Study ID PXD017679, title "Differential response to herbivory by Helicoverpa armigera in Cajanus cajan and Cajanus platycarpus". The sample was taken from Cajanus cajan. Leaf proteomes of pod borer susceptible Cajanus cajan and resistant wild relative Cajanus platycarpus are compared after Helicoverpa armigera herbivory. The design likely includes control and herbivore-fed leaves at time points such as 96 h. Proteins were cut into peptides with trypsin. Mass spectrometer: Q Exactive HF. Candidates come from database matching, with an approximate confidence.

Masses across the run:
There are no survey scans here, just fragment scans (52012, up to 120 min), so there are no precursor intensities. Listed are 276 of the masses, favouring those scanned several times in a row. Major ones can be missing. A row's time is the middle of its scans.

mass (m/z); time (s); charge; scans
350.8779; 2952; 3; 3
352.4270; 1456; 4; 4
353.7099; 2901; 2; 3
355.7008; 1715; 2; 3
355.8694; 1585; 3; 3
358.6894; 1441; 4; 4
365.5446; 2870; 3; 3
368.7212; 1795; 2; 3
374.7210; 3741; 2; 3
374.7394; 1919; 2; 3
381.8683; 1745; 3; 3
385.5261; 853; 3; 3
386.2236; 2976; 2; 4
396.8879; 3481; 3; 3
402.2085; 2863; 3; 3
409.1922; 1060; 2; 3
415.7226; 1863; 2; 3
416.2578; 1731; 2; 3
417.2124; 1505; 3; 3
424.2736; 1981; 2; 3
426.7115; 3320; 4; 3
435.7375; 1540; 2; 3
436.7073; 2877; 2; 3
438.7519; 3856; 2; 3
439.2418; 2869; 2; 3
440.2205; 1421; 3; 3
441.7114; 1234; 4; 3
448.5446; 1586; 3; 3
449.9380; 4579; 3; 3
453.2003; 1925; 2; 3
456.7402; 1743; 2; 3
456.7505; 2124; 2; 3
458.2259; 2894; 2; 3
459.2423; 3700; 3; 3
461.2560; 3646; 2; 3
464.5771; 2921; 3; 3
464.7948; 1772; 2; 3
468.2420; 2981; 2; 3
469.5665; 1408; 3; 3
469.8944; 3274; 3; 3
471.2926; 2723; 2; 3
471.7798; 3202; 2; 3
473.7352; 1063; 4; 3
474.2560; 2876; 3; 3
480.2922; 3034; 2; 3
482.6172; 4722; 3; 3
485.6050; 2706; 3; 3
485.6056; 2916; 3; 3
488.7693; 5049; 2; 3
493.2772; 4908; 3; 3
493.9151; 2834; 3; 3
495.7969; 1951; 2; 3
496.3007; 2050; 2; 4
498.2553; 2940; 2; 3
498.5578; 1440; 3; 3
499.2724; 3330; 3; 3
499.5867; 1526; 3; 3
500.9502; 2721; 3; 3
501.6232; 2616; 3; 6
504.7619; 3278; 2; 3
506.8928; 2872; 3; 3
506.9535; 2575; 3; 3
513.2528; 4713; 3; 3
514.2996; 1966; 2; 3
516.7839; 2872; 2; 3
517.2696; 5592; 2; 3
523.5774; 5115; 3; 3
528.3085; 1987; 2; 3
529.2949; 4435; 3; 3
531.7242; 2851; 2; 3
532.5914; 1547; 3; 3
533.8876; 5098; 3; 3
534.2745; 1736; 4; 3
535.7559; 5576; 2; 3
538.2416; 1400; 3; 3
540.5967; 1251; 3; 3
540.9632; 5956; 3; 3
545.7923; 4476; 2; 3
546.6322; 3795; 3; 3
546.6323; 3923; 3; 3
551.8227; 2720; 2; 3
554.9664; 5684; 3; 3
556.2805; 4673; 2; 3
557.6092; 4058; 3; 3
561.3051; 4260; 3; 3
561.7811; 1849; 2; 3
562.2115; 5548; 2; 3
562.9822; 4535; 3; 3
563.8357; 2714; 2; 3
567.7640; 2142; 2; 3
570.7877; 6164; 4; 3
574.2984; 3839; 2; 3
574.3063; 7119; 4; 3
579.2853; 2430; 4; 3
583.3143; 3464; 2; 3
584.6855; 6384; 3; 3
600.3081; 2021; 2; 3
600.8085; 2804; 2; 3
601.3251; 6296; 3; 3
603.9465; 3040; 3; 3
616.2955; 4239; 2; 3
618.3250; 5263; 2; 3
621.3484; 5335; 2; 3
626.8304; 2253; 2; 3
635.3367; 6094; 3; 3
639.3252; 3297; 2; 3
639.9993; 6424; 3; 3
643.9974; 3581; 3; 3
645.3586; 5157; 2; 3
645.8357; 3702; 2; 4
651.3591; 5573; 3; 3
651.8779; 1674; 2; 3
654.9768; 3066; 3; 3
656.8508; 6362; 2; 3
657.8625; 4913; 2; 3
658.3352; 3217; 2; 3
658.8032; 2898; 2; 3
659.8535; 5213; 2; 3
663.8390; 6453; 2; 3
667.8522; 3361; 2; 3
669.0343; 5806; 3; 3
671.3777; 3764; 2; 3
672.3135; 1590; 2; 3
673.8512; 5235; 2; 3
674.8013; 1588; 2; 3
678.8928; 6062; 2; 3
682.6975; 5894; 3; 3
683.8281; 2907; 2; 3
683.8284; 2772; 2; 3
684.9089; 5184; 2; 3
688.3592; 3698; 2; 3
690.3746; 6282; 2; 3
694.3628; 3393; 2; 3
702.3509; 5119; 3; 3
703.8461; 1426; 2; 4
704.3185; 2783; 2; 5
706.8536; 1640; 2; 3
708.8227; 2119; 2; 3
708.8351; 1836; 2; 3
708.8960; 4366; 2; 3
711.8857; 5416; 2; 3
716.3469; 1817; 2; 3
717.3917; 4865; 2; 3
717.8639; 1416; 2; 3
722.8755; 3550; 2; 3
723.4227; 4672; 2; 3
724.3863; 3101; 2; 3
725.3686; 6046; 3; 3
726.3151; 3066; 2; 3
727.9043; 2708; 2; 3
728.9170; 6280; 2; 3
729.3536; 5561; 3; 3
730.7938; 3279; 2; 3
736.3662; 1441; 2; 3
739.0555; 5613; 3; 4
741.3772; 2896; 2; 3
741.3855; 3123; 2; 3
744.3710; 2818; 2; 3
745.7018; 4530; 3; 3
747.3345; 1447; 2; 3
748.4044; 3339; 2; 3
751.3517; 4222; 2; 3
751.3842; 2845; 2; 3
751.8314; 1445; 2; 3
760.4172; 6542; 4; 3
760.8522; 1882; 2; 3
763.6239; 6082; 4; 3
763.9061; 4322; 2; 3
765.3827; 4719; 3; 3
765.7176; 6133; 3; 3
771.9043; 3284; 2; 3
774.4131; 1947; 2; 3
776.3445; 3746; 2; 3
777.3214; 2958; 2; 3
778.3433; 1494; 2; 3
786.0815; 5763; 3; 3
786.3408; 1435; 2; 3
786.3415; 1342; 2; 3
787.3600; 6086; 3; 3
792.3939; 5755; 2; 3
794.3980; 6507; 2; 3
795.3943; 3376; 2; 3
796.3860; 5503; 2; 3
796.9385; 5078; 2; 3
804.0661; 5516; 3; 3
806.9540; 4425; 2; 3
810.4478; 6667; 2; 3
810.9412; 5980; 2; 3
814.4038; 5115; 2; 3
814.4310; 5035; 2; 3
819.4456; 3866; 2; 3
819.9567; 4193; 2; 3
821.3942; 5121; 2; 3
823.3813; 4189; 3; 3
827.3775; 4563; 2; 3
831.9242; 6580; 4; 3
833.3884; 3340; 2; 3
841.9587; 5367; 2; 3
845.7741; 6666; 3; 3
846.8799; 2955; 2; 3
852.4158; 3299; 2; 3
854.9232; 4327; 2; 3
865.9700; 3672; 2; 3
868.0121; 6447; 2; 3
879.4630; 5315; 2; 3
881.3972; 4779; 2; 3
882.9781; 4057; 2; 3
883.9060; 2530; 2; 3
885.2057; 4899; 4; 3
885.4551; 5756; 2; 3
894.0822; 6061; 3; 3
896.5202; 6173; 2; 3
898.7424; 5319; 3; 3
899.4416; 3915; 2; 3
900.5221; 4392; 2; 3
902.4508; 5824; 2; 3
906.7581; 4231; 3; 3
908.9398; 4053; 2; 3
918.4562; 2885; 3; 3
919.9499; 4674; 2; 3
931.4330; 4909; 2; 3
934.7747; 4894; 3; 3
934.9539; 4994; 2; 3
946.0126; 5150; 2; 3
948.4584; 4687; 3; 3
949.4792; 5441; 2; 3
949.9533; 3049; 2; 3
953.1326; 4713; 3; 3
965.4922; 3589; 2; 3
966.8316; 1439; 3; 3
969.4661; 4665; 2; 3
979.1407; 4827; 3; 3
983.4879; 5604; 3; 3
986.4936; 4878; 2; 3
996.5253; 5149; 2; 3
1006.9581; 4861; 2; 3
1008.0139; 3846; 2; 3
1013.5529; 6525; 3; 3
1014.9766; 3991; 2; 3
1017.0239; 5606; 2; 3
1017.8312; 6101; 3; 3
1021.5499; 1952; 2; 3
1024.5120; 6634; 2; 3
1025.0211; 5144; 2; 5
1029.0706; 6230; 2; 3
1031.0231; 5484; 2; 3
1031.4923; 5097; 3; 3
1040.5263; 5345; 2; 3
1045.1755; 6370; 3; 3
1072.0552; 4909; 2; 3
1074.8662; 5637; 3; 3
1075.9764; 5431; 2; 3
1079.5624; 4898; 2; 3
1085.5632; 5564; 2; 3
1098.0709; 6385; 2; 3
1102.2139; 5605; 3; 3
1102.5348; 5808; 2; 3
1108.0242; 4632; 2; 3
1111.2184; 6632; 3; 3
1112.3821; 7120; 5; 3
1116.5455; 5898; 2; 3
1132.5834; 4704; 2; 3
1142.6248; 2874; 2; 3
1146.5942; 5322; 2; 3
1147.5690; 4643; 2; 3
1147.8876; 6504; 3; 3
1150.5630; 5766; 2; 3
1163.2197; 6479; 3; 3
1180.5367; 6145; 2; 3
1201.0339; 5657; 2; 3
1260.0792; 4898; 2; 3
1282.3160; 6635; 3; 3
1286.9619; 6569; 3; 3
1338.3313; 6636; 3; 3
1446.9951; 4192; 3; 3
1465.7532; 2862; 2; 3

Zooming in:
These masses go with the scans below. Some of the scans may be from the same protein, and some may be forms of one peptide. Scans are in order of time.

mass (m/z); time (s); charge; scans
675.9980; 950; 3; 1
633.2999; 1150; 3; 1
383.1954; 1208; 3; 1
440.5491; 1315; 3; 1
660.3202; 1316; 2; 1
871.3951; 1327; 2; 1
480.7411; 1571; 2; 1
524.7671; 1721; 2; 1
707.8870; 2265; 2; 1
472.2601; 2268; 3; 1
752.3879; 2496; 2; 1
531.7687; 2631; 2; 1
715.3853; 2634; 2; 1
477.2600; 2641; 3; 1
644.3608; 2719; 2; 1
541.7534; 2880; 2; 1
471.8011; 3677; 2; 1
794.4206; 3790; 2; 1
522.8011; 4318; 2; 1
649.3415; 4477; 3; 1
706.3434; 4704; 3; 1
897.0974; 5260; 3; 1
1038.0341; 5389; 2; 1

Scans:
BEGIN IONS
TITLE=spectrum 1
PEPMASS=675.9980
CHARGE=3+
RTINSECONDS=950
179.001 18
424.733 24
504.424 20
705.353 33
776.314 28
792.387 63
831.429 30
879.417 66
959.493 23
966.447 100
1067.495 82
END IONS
Putative peptide: KRTEGTSAQTSSSSETNVR 90%
Source protein: Laminin-like protein epi-1 (KK1_021686, A0A151TM15)
Interpreted peaks: 705.353 y(6)+, 792.387 y(7)+, 879.417 y(8)+, 966.447 y(9)+, 1067.495 y(10)+, 831.429 b(8)+, 959.493 b(9)+

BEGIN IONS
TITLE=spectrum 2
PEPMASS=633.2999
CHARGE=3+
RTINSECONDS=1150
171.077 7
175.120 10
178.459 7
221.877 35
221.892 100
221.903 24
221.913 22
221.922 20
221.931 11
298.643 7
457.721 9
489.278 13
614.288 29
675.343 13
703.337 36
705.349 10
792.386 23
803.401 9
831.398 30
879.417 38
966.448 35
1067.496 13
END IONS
Relative to scan 1, the neutral mass is about 128.09 Da lighter. Shared peaks include that scan's y(6)+, y(7)+, y(8)+, y(9)+ and y(10)+. Shifted by that mass: that scan's b(8)+ to 703.337 (b(7)+ here), b(9)+ to 831.398 (b(8)+ here).
Putative peptide: RTEGTSAQTSSSSETNVR 90%
Source protein: Laminin-like protein epi-1 (KK1_021686, A0A151TM15)
Interpreted peaks: 175.120 y(1)+, 489.278 y(4)+, 705.349 y(6)+, 792.386 y(7)+, 879.417 y(8)+, 966.448 y(9)+, 1067.496 y(10)+, 703.337 b(7)+, 831.398 b(8)+, 614.288 b(6)-H2O+, 457.721 b(9)-H2O++, 675.343 a(7)+, 803.401 a(8)+

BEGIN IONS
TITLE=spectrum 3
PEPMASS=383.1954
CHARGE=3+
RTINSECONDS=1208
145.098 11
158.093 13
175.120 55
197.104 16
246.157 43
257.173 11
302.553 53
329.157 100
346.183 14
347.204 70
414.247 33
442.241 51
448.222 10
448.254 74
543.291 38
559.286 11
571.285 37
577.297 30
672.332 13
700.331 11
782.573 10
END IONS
Putative peptide: GRDIEETTAR 99%
Source protein: Laminin-like protein epi-1 (KK1_021686, A0A151TM15)
Interpreted peaks: 175.120 y(1)+, 246.157 y(2)+, 347.204 y(3)+, 448.254 y(4)+, 577.297 y(5)+, 329.157 b(3)+, 442.241 b(4)+, 571.285 b(5)+, 700.331 b(6)+, 158.093 y(1)-NH3+, 559.286 y(5)-H2O+, 197.104 b(2)-NH3+, 414.247 a(4)+, 543.291 a(5)+, 672.332 a(6)+

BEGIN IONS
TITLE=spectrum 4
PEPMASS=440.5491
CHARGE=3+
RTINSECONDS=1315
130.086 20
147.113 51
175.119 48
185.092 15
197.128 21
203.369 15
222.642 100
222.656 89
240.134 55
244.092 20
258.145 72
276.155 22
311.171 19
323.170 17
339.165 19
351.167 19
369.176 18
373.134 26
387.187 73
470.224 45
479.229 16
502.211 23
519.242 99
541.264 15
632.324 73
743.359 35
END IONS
Putative peptide: EKETAELNEEK 99%
Source protein: Laminin-like protein epi-1 (KK1_021686, A0A151TM15)
Interpreted peaks: 147.113 y(1)+, 276.155 y(2)+, 519.242 y(4)+, 632.324 y(5)+, 258.145 b(2)+, 387.187 b(3)+, 130.086 y(1)-NH3+, 502.211 y(4)-NH3+, 743.359 y(6)-H2O+, 240.134 b(2)-H2O+, 369.176 b(3)-H2O+, 185.092 b(3)-H2O++, 470.224 b(4)-H2O+, 541.264 b(5)-H2O+, 244.092 internal NE, 373.134 internal NEE

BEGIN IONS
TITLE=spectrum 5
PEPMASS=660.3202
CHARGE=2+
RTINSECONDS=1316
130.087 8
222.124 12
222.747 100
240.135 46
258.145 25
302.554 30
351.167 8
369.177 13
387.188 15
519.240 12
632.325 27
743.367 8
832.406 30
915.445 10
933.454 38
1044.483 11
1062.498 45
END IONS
The same neutral mass as scan 4, at another charge and at about the same time. The peaks in common include that scan's b(2)+, b(3)+, y(4)+ and y(5)+.
Putative peptide: EKETAELNEEK 99%
Source protein: Laminin-like protein epi-1 (KK1_021686, A0A151TM15)
Interpreted peaks: 519.240 y(4)+, 632.325 y(5)+, 832.406 y(7)+, 933.454 y(8)+, 1062.498 y(9)+, 258.145 b(2)+, 387.188 b(3)+, 915.445 b(8)+, 1044.483 b(9)+, 130.087 y(1)-NH3+, 240.135 b(2)-H2O+, 369.177 b(3)-H2O+

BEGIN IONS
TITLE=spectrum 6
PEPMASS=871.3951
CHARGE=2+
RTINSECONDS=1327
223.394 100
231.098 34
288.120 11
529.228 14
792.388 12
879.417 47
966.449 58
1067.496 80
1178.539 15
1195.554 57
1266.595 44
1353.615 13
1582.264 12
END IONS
Compared with scan 2, the neutral mass is about 156.10 Da lighter. The peaks in common include that scan's y(7)+, y(8)+, y(9)+ and y(10)+.
Putative peptide: TEGTSAQTSSSSETNVR 99%
Source protein: Laminin-like protein epi-1 (KK1_021686, A0A151TM15)
Interpreted peaks: 792.388 y(7)+, 879.417 y(8)+, 966.449 y(9)+, 1067.496 y(10)+, 1195.554 y(11)+, 1266.595 y(12)+, 1353.615 y(13)+, 231.098 b(2)+, 288.120 b(3)+, 1178.539 y(11)-NH3+, 529.228 b(6)-H2O+

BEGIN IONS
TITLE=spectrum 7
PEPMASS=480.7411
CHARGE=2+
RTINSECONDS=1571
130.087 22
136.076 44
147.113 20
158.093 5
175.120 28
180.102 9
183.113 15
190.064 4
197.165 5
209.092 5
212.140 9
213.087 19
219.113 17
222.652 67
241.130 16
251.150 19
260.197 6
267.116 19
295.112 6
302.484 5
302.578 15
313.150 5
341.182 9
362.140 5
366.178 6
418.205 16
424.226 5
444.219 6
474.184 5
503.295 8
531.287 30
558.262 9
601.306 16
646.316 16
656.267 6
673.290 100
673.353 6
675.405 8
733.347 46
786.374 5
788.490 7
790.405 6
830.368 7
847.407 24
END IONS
Putative peptide: LNSDIQDR 98%
Source protein: Ras-related protein RHN1 (KK1_038928, A0A151RB54)
Interpreted peaks: 175.120 y(1)+, 418.205 y(3)+, 531.287 y(4)+, 646.316 y(5)+, 733.347 y(6)+, 786.374 b(7)+, 158.093 y(1)-NH3+, 830.368 y(7)-NH3+

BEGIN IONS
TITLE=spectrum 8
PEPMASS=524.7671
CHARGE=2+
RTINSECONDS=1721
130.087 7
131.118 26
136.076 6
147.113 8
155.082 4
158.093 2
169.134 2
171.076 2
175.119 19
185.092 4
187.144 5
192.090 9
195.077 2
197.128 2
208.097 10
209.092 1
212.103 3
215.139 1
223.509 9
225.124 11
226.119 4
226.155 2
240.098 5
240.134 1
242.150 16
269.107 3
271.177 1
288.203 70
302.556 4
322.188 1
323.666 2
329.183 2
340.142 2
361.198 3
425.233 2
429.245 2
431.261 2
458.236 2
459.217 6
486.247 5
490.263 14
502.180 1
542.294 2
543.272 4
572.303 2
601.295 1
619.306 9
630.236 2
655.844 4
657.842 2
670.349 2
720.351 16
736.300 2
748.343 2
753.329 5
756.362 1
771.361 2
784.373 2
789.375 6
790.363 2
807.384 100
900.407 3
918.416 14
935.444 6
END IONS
Putative peptide: LQSTESDLR 99%
Source protein: Laminin-like protein epi-1 (KK1_021686, A0A151TM15)
Interpreted peaks: 175.119 y(1)+, 288.203 y(2)+, 490.263 y(4)+, 619.306 y(5)+, 720.351 y(6)+, 807.384 y(7)+, 935.444 y(8)+, 242.150 b(2)+, 329.183 b(3)+, 158.093 y(1)-NH3+, 271.177 y(2)-NH3+, 601.295 y(5)-H2O+, 789.375 y(7)-H2O+, 790.363 y(7)-NH3+, 918.416 y(8)-NH3+, 459.217 y(8)-H2O++, 225.124 b(2)-NH3+

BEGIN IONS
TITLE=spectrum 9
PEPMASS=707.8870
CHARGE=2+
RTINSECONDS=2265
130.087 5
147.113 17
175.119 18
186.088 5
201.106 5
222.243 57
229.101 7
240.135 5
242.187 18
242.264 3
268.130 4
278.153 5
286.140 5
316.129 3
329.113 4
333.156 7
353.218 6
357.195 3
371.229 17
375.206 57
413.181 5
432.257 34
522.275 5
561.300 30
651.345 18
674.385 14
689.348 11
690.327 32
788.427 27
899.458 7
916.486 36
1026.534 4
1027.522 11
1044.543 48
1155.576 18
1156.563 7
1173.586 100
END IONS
Putative peptide: LKEQQNIEGSLR 99%
Source protein: Laminin-like protein epi-1 (KK1_021686, A0A151TM15)
Interpreted peaks: 175.119 y(1)+, 432.257 y(4)+, 561.300 y(5)+, 674.385 y(6)+, 788.427 y(7)+, 916.486 y(8)+, 1044.543 y(9)+, 1173.586 y(10)+, 651.345 y(11)++, 242.187 b(2)+, 371.229 b(3)+, 899.458 y(8)-NH3+, 1026.534 y(9)-H2O+, 1027.522 y(9)-NH3+, 1155.576 y(10)-H2O+, 1156.563 y(10)-NH3+, 353.218 b(3)-H2O+

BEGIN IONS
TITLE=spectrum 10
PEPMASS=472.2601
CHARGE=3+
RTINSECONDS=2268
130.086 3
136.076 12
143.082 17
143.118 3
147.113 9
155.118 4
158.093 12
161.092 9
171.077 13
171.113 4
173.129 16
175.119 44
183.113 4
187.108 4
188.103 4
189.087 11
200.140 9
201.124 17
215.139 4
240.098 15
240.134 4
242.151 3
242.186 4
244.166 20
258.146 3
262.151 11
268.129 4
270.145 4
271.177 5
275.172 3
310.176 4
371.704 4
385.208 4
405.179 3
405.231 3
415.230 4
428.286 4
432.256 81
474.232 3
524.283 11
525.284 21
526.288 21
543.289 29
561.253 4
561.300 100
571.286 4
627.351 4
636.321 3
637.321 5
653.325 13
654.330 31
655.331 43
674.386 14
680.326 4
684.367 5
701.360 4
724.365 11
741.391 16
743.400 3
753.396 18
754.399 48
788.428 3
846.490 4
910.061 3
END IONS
Same neutral mass as scan 9, at another charge and at about the same time. The peaks in common include scan 9's b(2)+, y(1)+, y(4)+, y(5)+, y(6)+ and y(7)+.
Putative peptide: LKEQQNIEGSLR 99%
Source protein: Laminin-like protein epi-1 (KK1_021686, A0A151TM15)
Interpreted peaks: 175.119 y(1)+, 432.256 y(4)+, 561.300 y(5)+, 674.386 y(6)+, 788.428 y(7)+, 242.186 b(2)+, 627.351 b(5)+, 741.391 b(6)+, 158.093 y(1)-NH3+, 271.177 y(2)-NH3+, 415.230 y(4)-NH3+, 543.289 y(5)-H2O+, 724.365 b(6)-NH3+, 173.129 internal SL-CO, 183.113 internal SL-H2O, 201.124 internal SL, 240.134 internal KE-H2O, 258.146 internal KE

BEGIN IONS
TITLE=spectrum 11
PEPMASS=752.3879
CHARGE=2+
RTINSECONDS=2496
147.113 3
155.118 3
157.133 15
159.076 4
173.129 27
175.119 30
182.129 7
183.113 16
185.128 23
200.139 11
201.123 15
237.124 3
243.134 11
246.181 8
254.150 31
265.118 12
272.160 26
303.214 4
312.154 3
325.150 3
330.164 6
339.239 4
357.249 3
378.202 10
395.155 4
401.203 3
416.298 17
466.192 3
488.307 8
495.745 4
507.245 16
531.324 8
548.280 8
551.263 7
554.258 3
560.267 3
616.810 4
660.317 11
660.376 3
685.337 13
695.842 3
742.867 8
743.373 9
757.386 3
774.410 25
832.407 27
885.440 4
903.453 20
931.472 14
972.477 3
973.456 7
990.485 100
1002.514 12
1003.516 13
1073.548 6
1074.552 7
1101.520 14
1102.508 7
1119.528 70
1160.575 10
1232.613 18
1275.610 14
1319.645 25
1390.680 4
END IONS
Putative peptide: LASLESENEDLKR 99%
Source protein: Laminin-like protein epi-1 (KK1_021686, A0A151TM15)
Interpreted peaks: 175.119 y(1)+, 303.214 y(2)+, 416.298 y(3)+, 531.324 y(4)+, 774.410 y(6)+, 903.453 y(7)+, 990.485 y(8)+, 495.745 y(8)++, 1119.528 y(9)+, 560.267 y(9)++, 1232.613 y(10)+, 616.810 y(10)++, 1319.645 y(11)+, 1390.680 y(12)+, 695.842 y(12)++, 185.128 b(2)+, 272.160 b(3)+, 973.456 b(9)+, 757.386 y(6)-NH3+, 885.440 y(7)-H2O+, 972.477 y(8)-H2O+, 1101.520 y(9)-H2O+, 1102.508 y(9)-NH3+, 551.263 y(9)-H2O++, 254.150 b(3)-H2O+, 157.133 a(2)+, 159.076 internal AS, 173.129 internal SL-CO, 183.113 internal SL-H2O, 201.123 internal SL, 243.134 internal LE, 312.154 internal SLE-H2O, 330.164 internal SLE, 401.203 internal ASLE

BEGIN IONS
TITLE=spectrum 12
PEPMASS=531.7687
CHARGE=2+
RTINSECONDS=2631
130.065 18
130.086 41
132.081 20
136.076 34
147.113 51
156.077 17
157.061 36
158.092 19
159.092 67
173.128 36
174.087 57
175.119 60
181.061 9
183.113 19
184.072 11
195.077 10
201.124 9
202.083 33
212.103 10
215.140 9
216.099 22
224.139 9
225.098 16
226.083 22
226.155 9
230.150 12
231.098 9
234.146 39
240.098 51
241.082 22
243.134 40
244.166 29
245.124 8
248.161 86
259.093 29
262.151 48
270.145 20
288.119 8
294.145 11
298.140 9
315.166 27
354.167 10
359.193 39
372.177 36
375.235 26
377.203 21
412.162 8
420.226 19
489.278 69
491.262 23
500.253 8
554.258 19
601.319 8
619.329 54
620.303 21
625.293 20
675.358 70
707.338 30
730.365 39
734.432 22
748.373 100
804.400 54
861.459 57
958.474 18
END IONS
Putative peptide: NSLEELETK 99%
Source protein: Laminin-like protein epi-1 (KK1_021686, A0A151TM15)
Interpreted peaks: 147.113 y(1)+, 248.161 y(2)+, 377.203 y(3)+, 619.329 y(5)+, 748.373 y(6)+, 861.459 y(7)+, 202.083 b(2)+, 315.166 b(3)+, 130.086 y(1)-NH3+, 230.150 y(2)-H2O+, 359.193 y(3)-H2O+, 601.319 y(5)-H2O+, 730.365 y(6)-H2O+, 184.072 b(2)-H2O+, 298.140 b(3)-NH3+, 174.087 a(2)+, 354.167 internal LEE-H2O, 372.177 internal LEE

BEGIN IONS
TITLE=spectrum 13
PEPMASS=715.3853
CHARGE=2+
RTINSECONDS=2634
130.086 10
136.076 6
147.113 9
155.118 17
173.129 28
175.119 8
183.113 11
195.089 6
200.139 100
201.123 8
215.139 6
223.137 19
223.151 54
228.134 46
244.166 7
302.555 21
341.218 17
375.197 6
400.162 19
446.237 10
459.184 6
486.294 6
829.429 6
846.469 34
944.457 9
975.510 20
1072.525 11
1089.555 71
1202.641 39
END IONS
Putative peptide: NLLNETNQDLKK 90%
Source protein: Laminin-like protein epi-1 (KK1_021686, A0A151TM15)
Interpreted peaks: 147.113 y(1)+, 846.469 y(7)+, 975.510 y(8)+, 1089.555 y(9)+, 1202.641 y(10)+, 228.134 b(2)+, 341.218 b(3)+, 130.086 y(1)-NH3+, 486.294 y(4)-NH3+, 1072.525 y(9)-NH3+, 200.139 a(2)+, 459.184 internal NETN
Probable co-eluting peptide: TVFHDFHVANGGK, charge 2, m/z 714.85; its peaks: 201.123 b(2)+, 375.197 y(4)+, 446.237 y(5)+, 829.429 y(8)+, 944.457 y(9)+

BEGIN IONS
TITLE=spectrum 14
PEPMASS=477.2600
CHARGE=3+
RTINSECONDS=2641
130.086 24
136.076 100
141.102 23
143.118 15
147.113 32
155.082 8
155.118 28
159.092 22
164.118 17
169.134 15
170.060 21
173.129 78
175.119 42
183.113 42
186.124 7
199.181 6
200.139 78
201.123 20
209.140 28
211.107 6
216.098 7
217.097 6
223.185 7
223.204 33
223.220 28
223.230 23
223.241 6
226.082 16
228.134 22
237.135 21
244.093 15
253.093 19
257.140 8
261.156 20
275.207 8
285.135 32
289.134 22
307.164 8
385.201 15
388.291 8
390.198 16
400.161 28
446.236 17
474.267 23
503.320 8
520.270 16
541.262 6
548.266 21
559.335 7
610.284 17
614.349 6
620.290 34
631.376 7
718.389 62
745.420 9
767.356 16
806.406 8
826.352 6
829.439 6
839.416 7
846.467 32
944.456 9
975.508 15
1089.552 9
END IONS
Same neutral mass as scan 13, at another charge and at about the same time. Shared peaks include that scan's b(2)+, y(1)+, y(7)+, y(8)+ and y(9)+.
Putative peptide: NLLNETNQDLKK 99%
Source protein: Laminin-like protein epi-1 (KK1_021686, A0A151TM15)
Interpreted peaks: 147.113 y(1)+, 275.207 y(2)+, 388.291 y(3)+, 503.320 y(4)+, 631.376 y(5)+, 745.420 y(6)+, 846.467 y(7)+, 975.508 y(8)+, 1089.552 y(9)+, 228.134 b(2)+, 130.086 y(1)-NH3+, 614.349 y(5)-NH3+, 829.439 y(7)-NH3+, 211.107 b(2)-NH3+, 200.139 a(2)+

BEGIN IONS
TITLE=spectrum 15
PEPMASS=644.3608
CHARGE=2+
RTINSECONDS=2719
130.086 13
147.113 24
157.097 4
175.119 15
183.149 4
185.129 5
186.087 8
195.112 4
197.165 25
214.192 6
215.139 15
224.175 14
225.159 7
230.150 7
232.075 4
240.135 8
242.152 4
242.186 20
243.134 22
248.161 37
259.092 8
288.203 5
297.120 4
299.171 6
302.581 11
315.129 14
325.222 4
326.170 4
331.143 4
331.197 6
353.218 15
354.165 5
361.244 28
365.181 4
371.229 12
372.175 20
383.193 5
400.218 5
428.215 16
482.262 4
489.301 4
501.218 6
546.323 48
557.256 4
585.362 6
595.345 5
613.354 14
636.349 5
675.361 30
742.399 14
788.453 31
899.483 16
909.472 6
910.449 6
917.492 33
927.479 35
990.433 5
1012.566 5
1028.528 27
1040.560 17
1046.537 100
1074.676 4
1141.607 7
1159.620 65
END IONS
Putative peptide: KLEEIEGQLTK 99%
Source protein: Laminin-like protein epi-1 (KK1_021686, A0A151TM15)
Interpreted peaks: 147.113 y(1)+, 248.161 y(2)+, 361.244 y(3)+, 489.301 y(4)+, 546.323 y(5)+, 675.361 y(6)+, 788.453 y(7)+, 917.492 y(8)+, 1046.537 y(9)+, 1159.620 y(10)+, 242.186 b(2)+, 371.229 b(3)+, 613.354 b(5)+, 742.399 b(6)+, 927.479 b(8)+, 1040.560 b(9)+, 1141.607 b(10)+, 130.086 y(1)-NH3+, 230.150 y(2)-H2O+, 899.483 y(8)-H2O+, 1028.528 y(9)-H2O+, 224.175 b(2)-H2O+, 225.159 b(2)-NH3+, 353.218 b(3)-H2O+, 482.262 b(4)-H2O+, 595.345 b(5)-H2O+, 909.472 b(8)-H2O+, 910.449 b(8)-NH3+, 214.192 a(2)+, 585.362 a(5)+, 1012.566 a(9)+, 186.087 internal GQ, 215.139 internal LT, 242.152 internal QL, 243.134 internal LE, 259.092 internal EE, 297.120 internal EGQ-H2O, 299.171 internal GQL, 315.129 internal EGQ, 354.165 internal LEE-H2O, 372.175 internal LEE, 400.218 internal GQLT, 428.215 internal IEGQ, 501.218 internal EEIE

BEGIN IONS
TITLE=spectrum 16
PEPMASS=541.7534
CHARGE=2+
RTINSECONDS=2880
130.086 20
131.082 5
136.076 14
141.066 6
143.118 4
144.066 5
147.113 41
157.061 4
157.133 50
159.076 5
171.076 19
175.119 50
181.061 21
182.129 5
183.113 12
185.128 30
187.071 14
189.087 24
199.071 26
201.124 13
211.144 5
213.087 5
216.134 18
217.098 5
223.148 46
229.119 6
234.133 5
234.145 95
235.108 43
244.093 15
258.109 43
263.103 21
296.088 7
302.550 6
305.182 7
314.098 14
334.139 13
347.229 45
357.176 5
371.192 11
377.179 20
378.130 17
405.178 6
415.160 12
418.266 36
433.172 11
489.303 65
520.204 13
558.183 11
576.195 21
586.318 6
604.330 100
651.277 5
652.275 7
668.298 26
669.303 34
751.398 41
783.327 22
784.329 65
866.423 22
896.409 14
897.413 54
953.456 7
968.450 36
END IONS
Putative peptide: NEFEESLSK 80%
Source protein: Laminin-like protein epi-1 (KK1_021686, A0A151TM15), if the peptide is right
Interpreted peaks: 147.113 y(1)+, 234.145 y(2)+, 347.229 y(3)+, 968.450 y(8)+, 244.093 b(2)+, 520.204 b(4)+, 130.086 y(1)-NH3+, 216.134 y(2)-H2O+

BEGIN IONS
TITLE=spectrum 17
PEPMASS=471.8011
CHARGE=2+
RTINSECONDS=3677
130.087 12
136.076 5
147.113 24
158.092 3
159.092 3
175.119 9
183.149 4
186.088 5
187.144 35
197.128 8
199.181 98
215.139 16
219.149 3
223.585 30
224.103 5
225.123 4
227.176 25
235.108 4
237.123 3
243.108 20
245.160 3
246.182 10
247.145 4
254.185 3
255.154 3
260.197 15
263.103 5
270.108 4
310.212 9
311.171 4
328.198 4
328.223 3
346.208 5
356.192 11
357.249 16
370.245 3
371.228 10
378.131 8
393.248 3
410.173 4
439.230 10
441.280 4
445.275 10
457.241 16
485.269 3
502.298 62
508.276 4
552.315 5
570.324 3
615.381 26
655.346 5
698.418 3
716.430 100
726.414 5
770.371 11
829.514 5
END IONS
Putative peptide: LITLGGQIK 99%
Source protein: Laminin-like protein epi-1 (KK1_021686, A0A151TM15)
Interpreted peaks: 147.113 y(1)+, 260.197 y(2)+, 445.275 y(4)+, 502.298 y(5)+, 615.381 y(6)+, 716.430 y(7)+, 829.514 y(8)+, 227.176 b(2)+, 328.223 b(3)+, 130.087 y(1)-NH3+, 370.245 y(3)-H2O+, 371.228 y(3)-NH3+, 485.269 y(5)-NH3+, 698.418 y(7)-H2O+, 310.212 b(3)-H2O+, 199.181 a(2)+, 158.092 internal GQ-CO, 186.088 internal GQ, 187.144 internal IT-CO, 197.128 internal IT-H2O, 215.139 internal IT, 243.108 internal GGQ, 356.192 internal LGGQ

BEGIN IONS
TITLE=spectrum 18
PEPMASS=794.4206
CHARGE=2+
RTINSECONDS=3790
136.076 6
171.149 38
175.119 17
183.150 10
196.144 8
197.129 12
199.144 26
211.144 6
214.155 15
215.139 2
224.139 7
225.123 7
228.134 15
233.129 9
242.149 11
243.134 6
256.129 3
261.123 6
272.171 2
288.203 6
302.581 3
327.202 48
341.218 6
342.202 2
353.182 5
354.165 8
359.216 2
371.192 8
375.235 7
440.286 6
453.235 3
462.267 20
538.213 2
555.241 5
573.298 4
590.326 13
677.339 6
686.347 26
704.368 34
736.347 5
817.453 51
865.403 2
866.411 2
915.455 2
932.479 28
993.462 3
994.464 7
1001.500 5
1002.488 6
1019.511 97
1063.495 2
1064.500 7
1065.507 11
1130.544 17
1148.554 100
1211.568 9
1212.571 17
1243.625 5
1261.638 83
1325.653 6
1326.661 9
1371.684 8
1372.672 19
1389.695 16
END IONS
Putative peptide: VVQLESDLNQSSLR 99%
Source protein: Laminin-like protein epi-1 (KK1_021686, A0A151TM15)
Interpreted peaks: 175.119 y(1)+, 288.203 y(2)+, 375.235 y(3)+, 462.267 y(4)+, 590.326 y(5)+, 704.368 y(6)+, 817.453 y(7)+, 932.479 y(8)+, 1019.511 y(9)+, 1148.554 y(10)+, 1261.638 y(11)+, 1389.695 y(12)+, 199.144 b(2)+, 327.202 b(3)+, 440.286 b(4)+, 573.298 y(5)-NH3+, 915.455 y(8)-NH3+, 1001.500 y(9)-H2O+, 1002.488 y(9)-NH3+, 1130.544 y(10)-H2O+, 1243.625 y(11)-H2O+, 1371.684 y(12)-H2O+, 1372.672 y(12)-NH3+, 171.149 a(2)+, 214.155 internal QL-CO, 215.139 internal LE-CO, 225.123 internal LE-H2O, 228.134 internal VQ, 242.149 internal QL, 243.134 internal LE, 341.218 internal VQL, 353.182 internal QLE-H2O, 371.192 internal QLE

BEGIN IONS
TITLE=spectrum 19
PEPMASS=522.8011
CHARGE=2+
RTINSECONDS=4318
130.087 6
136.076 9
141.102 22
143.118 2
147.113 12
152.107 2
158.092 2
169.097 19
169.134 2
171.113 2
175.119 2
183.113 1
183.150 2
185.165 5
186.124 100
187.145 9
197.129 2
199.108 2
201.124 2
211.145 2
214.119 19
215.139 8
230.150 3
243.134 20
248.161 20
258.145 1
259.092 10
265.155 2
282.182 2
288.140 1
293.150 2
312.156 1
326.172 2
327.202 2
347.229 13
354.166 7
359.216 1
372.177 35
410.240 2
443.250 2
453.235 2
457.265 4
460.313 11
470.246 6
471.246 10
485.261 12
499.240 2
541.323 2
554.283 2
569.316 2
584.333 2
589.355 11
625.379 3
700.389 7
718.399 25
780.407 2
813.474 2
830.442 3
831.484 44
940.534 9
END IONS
Putative peptide: NVIEELVTK 99%
Source protein: Laminin-like protein epi-1 (KK1_021686, A0A151TM15)
Interpreted peaks: 147.113 y(1)+, 248.161 y(2)+, 347.229 y(3)+, 460.313 y(4)+, 589.355 y(5)+, 718.399 y(6)+, 831.484 y(7)+, 214.119 b(2)+, 327.202 b(3)+, 130.087 y(1)-NH3+, 230.150 y(2)-H2O+, 700.389 y(6)-H2O+, 813.474 y(7)-H2O+, 457.265 y(8)-NH3++, 780.407 b(7)-NH3+, 186.124 a(2)+, 183.113 internal VT-H2O, 201.124 internal VT, 215.139 internal IE-CO, 243.134 internal IE, 259.092 internal EE, 354.166 internal IEE-H2O, 372.177 internal IEE, 443.250 internal ELVT, 471.246 internal VIEE, 485.261 internal IEEL

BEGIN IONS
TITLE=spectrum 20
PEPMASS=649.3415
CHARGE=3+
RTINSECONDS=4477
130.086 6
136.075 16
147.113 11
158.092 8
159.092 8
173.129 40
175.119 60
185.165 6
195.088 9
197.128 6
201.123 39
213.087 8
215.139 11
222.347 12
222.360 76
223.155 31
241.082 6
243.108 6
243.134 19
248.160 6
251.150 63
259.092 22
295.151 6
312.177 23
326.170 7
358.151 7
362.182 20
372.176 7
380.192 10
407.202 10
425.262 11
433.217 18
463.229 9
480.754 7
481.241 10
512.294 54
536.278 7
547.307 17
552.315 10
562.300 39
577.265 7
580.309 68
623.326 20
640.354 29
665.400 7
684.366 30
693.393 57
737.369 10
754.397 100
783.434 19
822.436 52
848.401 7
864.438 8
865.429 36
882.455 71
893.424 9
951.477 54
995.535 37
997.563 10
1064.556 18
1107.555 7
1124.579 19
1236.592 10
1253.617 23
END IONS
Putative peptide: HLETVIEELQNQSLHR 99%
Source protein: Laminin-like protein epi-1 (KK1_021686, A0A151TM15)
Interpreted peaks: 175.119 y(1)+, 312.177 y(2)+, 425.262 y(3)+, 512.294 y(4)+, 640.354 y(5)+, 754.397 y(6)+, 882.455 y(7)+, 995.535 y(8)+, 1124.579 y(9)+, 1253.617 y(10)+, 251.150 b(2)+, 380.192 b(3)+, 481.241 b(4)+, 580.309 b(5)+, 693.393 b(6)+, 822.436 b(7)+, 951.477 b(8)+, 1064.556 b(9)+, 158.092 y(1)-NH3+, 295.151 y(2)-NH3+, 623.326 y(5)-NH3+, 737.369 y(6)-NH3+, 864.438 y(7)-H2O+, 865.429 y(7)-NH3+, 433.217 y(7)-NH3++, 1107.555 y(9)-NH3+, 1236.592 y(10)-NH3+, 362.182 b(3)-H2O+, 463.229 b(4)-H2O+, 562.300 b(5)-H2O+, 223.155 a(2)+, 552.315 a(5)+, 665.400 a(6)+, 173.129 internal TV-CO, 201.123 internal TV, 215.139 internal LE-CO, 241.082 internal EE-H2O, 243.108 internal QN, 243.134 internal LE, 259.092 internal EE, 372.176 internal IEE

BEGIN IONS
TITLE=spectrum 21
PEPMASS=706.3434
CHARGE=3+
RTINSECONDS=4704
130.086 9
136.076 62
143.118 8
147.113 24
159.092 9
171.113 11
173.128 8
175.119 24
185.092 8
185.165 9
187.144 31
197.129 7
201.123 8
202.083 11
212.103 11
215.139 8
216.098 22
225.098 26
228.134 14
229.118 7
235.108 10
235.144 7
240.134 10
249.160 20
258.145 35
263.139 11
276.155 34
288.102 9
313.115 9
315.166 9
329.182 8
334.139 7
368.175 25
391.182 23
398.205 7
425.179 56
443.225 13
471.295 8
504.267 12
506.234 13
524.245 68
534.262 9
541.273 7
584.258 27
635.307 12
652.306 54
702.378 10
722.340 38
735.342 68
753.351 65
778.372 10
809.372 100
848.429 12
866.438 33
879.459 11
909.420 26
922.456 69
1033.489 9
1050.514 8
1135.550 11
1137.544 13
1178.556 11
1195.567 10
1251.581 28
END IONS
Putative peptide: HSAEVQTLNSQISSMLDEK 99%
Source protein: Laminin-like protein epi-1 (KK1_021686, A0A151TM15)
Interpreted peaks: 147.113 y(1)+, 276.155 y(2)+, 391.182 y(3)+, 504.267 y(4)+, 635.307 y(5)+, 722.340 y(6)+, 809.372 y(7)+, 922.456 y(8)+, 1050.514 y(9)+, 1137.544 y(10)+, 1251.581 y(11)+, 225.098 b(2)+, 425.179 b(4)+, 524.245 b(5)+, 652.306 b(6)+, 753.351 b(7)+, 866.438 b(8)+, 534.262 b(10)++, 1195.567 b(11)+, 130.086 y(1)-NH3+, 258.145 y(2)-H2O+, 1033.489 y(9)-NH3+, 506.234 b(5)-H2O+, 735.342 b(7)-H2O+, 368.175 b(7)-H2O++, 848.429 b(8)-H2O+, 173.128 internal IS-CO, 187.144 internal TL-CO, 197.129 internal TL-H2O, 201.123 internal IS, 202.083 internal NS, 215.139 internal TL, 216.098 internal SQ, 228.134 internal VQ, 229.118 internal EV, 315.166 internal LNS, 329.182 internal VQT, 443.225 internal LNSQ

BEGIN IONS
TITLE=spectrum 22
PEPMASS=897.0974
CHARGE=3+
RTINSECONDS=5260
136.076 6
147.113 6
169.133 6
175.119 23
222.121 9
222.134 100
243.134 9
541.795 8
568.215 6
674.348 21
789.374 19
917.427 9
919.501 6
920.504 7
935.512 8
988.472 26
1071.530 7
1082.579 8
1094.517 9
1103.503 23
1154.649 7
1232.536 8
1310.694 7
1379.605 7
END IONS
Putative peptide: VPPRPPGYAFVEFEDAQDAEDAIR 90%
Source protein: Pre-mRNA-splicing factor SF2 (KK1_027222, A0A151S881)
Interpreted peaks: 175.119 y(1)+, 674.348 y(6)+, 789.374 y(7)+, 917.427 y(8)+, 988.472 y(9)+, 1103.503 y(10)+, 1232.536 y(11)+, 1379.605 y(12)+, 935.512 b(9)+, 1082.579 b(10)+, 541.795 b(10)++, 1310.694 b(12)+, 169.133 a(2)+, 136.076 Y immonium

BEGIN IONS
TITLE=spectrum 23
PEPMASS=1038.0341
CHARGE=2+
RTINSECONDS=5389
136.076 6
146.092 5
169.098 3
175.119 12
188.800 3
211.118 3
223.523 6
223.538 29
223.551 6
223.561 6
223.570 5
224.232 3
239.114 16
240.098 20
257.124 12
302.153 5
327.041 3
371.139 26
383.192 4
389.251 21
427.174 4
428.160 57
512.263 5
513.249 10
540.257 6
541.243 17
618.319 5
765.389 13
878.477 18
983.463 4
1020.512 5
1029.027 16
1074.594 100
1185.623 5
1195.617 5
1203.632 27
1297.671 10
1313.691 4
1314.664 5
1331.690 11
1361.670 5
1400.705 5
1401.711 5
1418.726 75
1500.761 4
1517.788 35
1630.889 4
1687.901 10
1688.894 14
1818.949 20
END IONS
Putative peptide: QQMGLVSQEPVLFNDTIR 99%
Source protein: ABC transporter B family member 11 (KK1_004026, A0A151SSL8)
Interpreted peaks: 175.119 y(1)+, 389.251 y(3)+, 618.319 y(5)+, 765.389 y(6)+, 878.477 y(7)+, 1074.594 y(9)+, 1203.632 y(10)+, 1331.690 y(11)+, 1418.726 y(12)+, 1517.788 y(13)+, 1630.889 y(14)+, 1687.901 y(15)+, 1818.949 y(16)+, 257.124 b(2)+, 1185.623 y(10)-H2O+, 1313.691 y(11)-H2O+, 1314.664 y(11)-NH3+, 1400.705 y(12)-H2O+, 1401.711 y(12)-NH3+, 1500.761 y(13)-NH3+, 239.114 b(2)-H2O+, 240.098 b(2)-NH3+, 371.139 b(3)-NH3+, 427.174 b(4)-H2O+, 428.160 b(4)-NH3+, 540.257 b(5)-H2O+, 541.243 b(5)-NH3+, 983.463 b(9)-H2O+, 1029.027 precursor-H2O++, 302.153 internal MGL, 1688.894 y(15)+ isotope

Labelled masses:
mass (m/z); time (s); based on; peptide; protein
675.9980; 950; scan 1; KRTEGTSAQTSSSSETNVR; Laminin-like protein epi-1 (A0A151TM15)
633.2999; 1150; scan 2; RTEGTSAQTSSSSETNVR; Laminin-like protein epi-1 (A0A151TM15)
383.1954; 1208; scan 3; GRDIEETTAR; Laminin-like protein epi-1 (A0A151TM15)
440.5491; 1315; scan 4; EKETAELNEEK; Laminin-like protein epi-1 (A0A151TM15)
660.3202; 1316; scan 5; EKETAELNEEK; Laminin-like protein epi-1 (A0A151TM15)
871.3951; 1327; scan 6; TEGTSAQTSSSSETNVR; Laminin-like protein epi-1 (A0A151TM15)
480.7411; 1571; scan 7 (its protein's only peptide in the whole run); LNSDIQDR; Ras-related protein RHN1 (A0A151RB54) (rests on one peptide)
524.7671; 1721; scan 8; LQSTESDLR; Laminin-like protein epi-1 (A0A151TM15)
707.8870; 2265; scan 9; LKEQQNIEGSLR; Laminin-like protein epi-1 (A0A151TM15)
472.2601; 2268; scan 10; LKEQQNIEGSLR; Laminin-like protein epi-1 (A0A151TM15)
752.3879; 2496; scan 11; LASLESENEDLKR; Laminin-like protein epi-1 (A0A151TM15)
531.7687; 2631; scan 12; NSLEELETK; Laminin-like protein epi-1 (A0A151TM15)
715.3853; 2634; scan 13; NLLNETNQDLKK; Laminin-like protein epi-1 (A0A151TM15)
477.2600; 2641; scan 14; NLLNETNQDLKK; Laminin-like protein epi-1 (A0A151TM15)
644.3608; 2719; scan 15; KLEEIEGQLTK; Laminin-like protein epi-1 (A0A151TM15)
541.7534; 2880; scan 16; NEFEESLSK (uncertain); Laminin-like protein epi-1 (A0A151TM15), if the peptide is right
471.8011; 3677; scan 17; LITLGGQIK; Laminin-like protein epi-1 (A0A151TM15)
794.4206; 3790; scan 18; VVQLESDLNQSSLR; Laminin-like protein epi-1 (A0A151TM15)
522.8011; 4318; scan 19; NVIEELVTK; Laminin-like protein epi-1 (A0A151TM15)
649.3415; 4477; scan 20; HLETVIEELQNQSLHR; Laminin-like protein epi-1 (A0A151TM15)
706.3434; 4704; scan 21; HSAEVQTLNSQISSMLDEK; Laminin-like protein epi-1 (A0A151TM15)
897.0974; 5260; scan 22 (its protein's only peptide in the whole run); VPPRPPGYAFVEFEDAQDAEDAIR; Pre-mRNA-splicing factor SF2 (A0A151S881) (rests on one peptide)
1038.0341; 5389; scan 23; QQMGLVSQEPVLFNDTIR; ABC transporter B family member 11 (A0A151SSL8)

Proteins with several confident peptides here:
- Scans 1, 2, 3, 4, 5, 6, 8, 9, 10, 11, 12, 13, 14, 15, 17, 18, 19, 20 and 21: 16 peptides of Laminin-like protein epi-1 (KK1_021686, A0A151TM15). These scans cover residues 203-216, 285-293, 317-326, 394-406, 441-449, 478-504, 544-583, 596-607, 626-636, 742-750 and 810-828 of its 859 residues. Scan 16 may belong here too.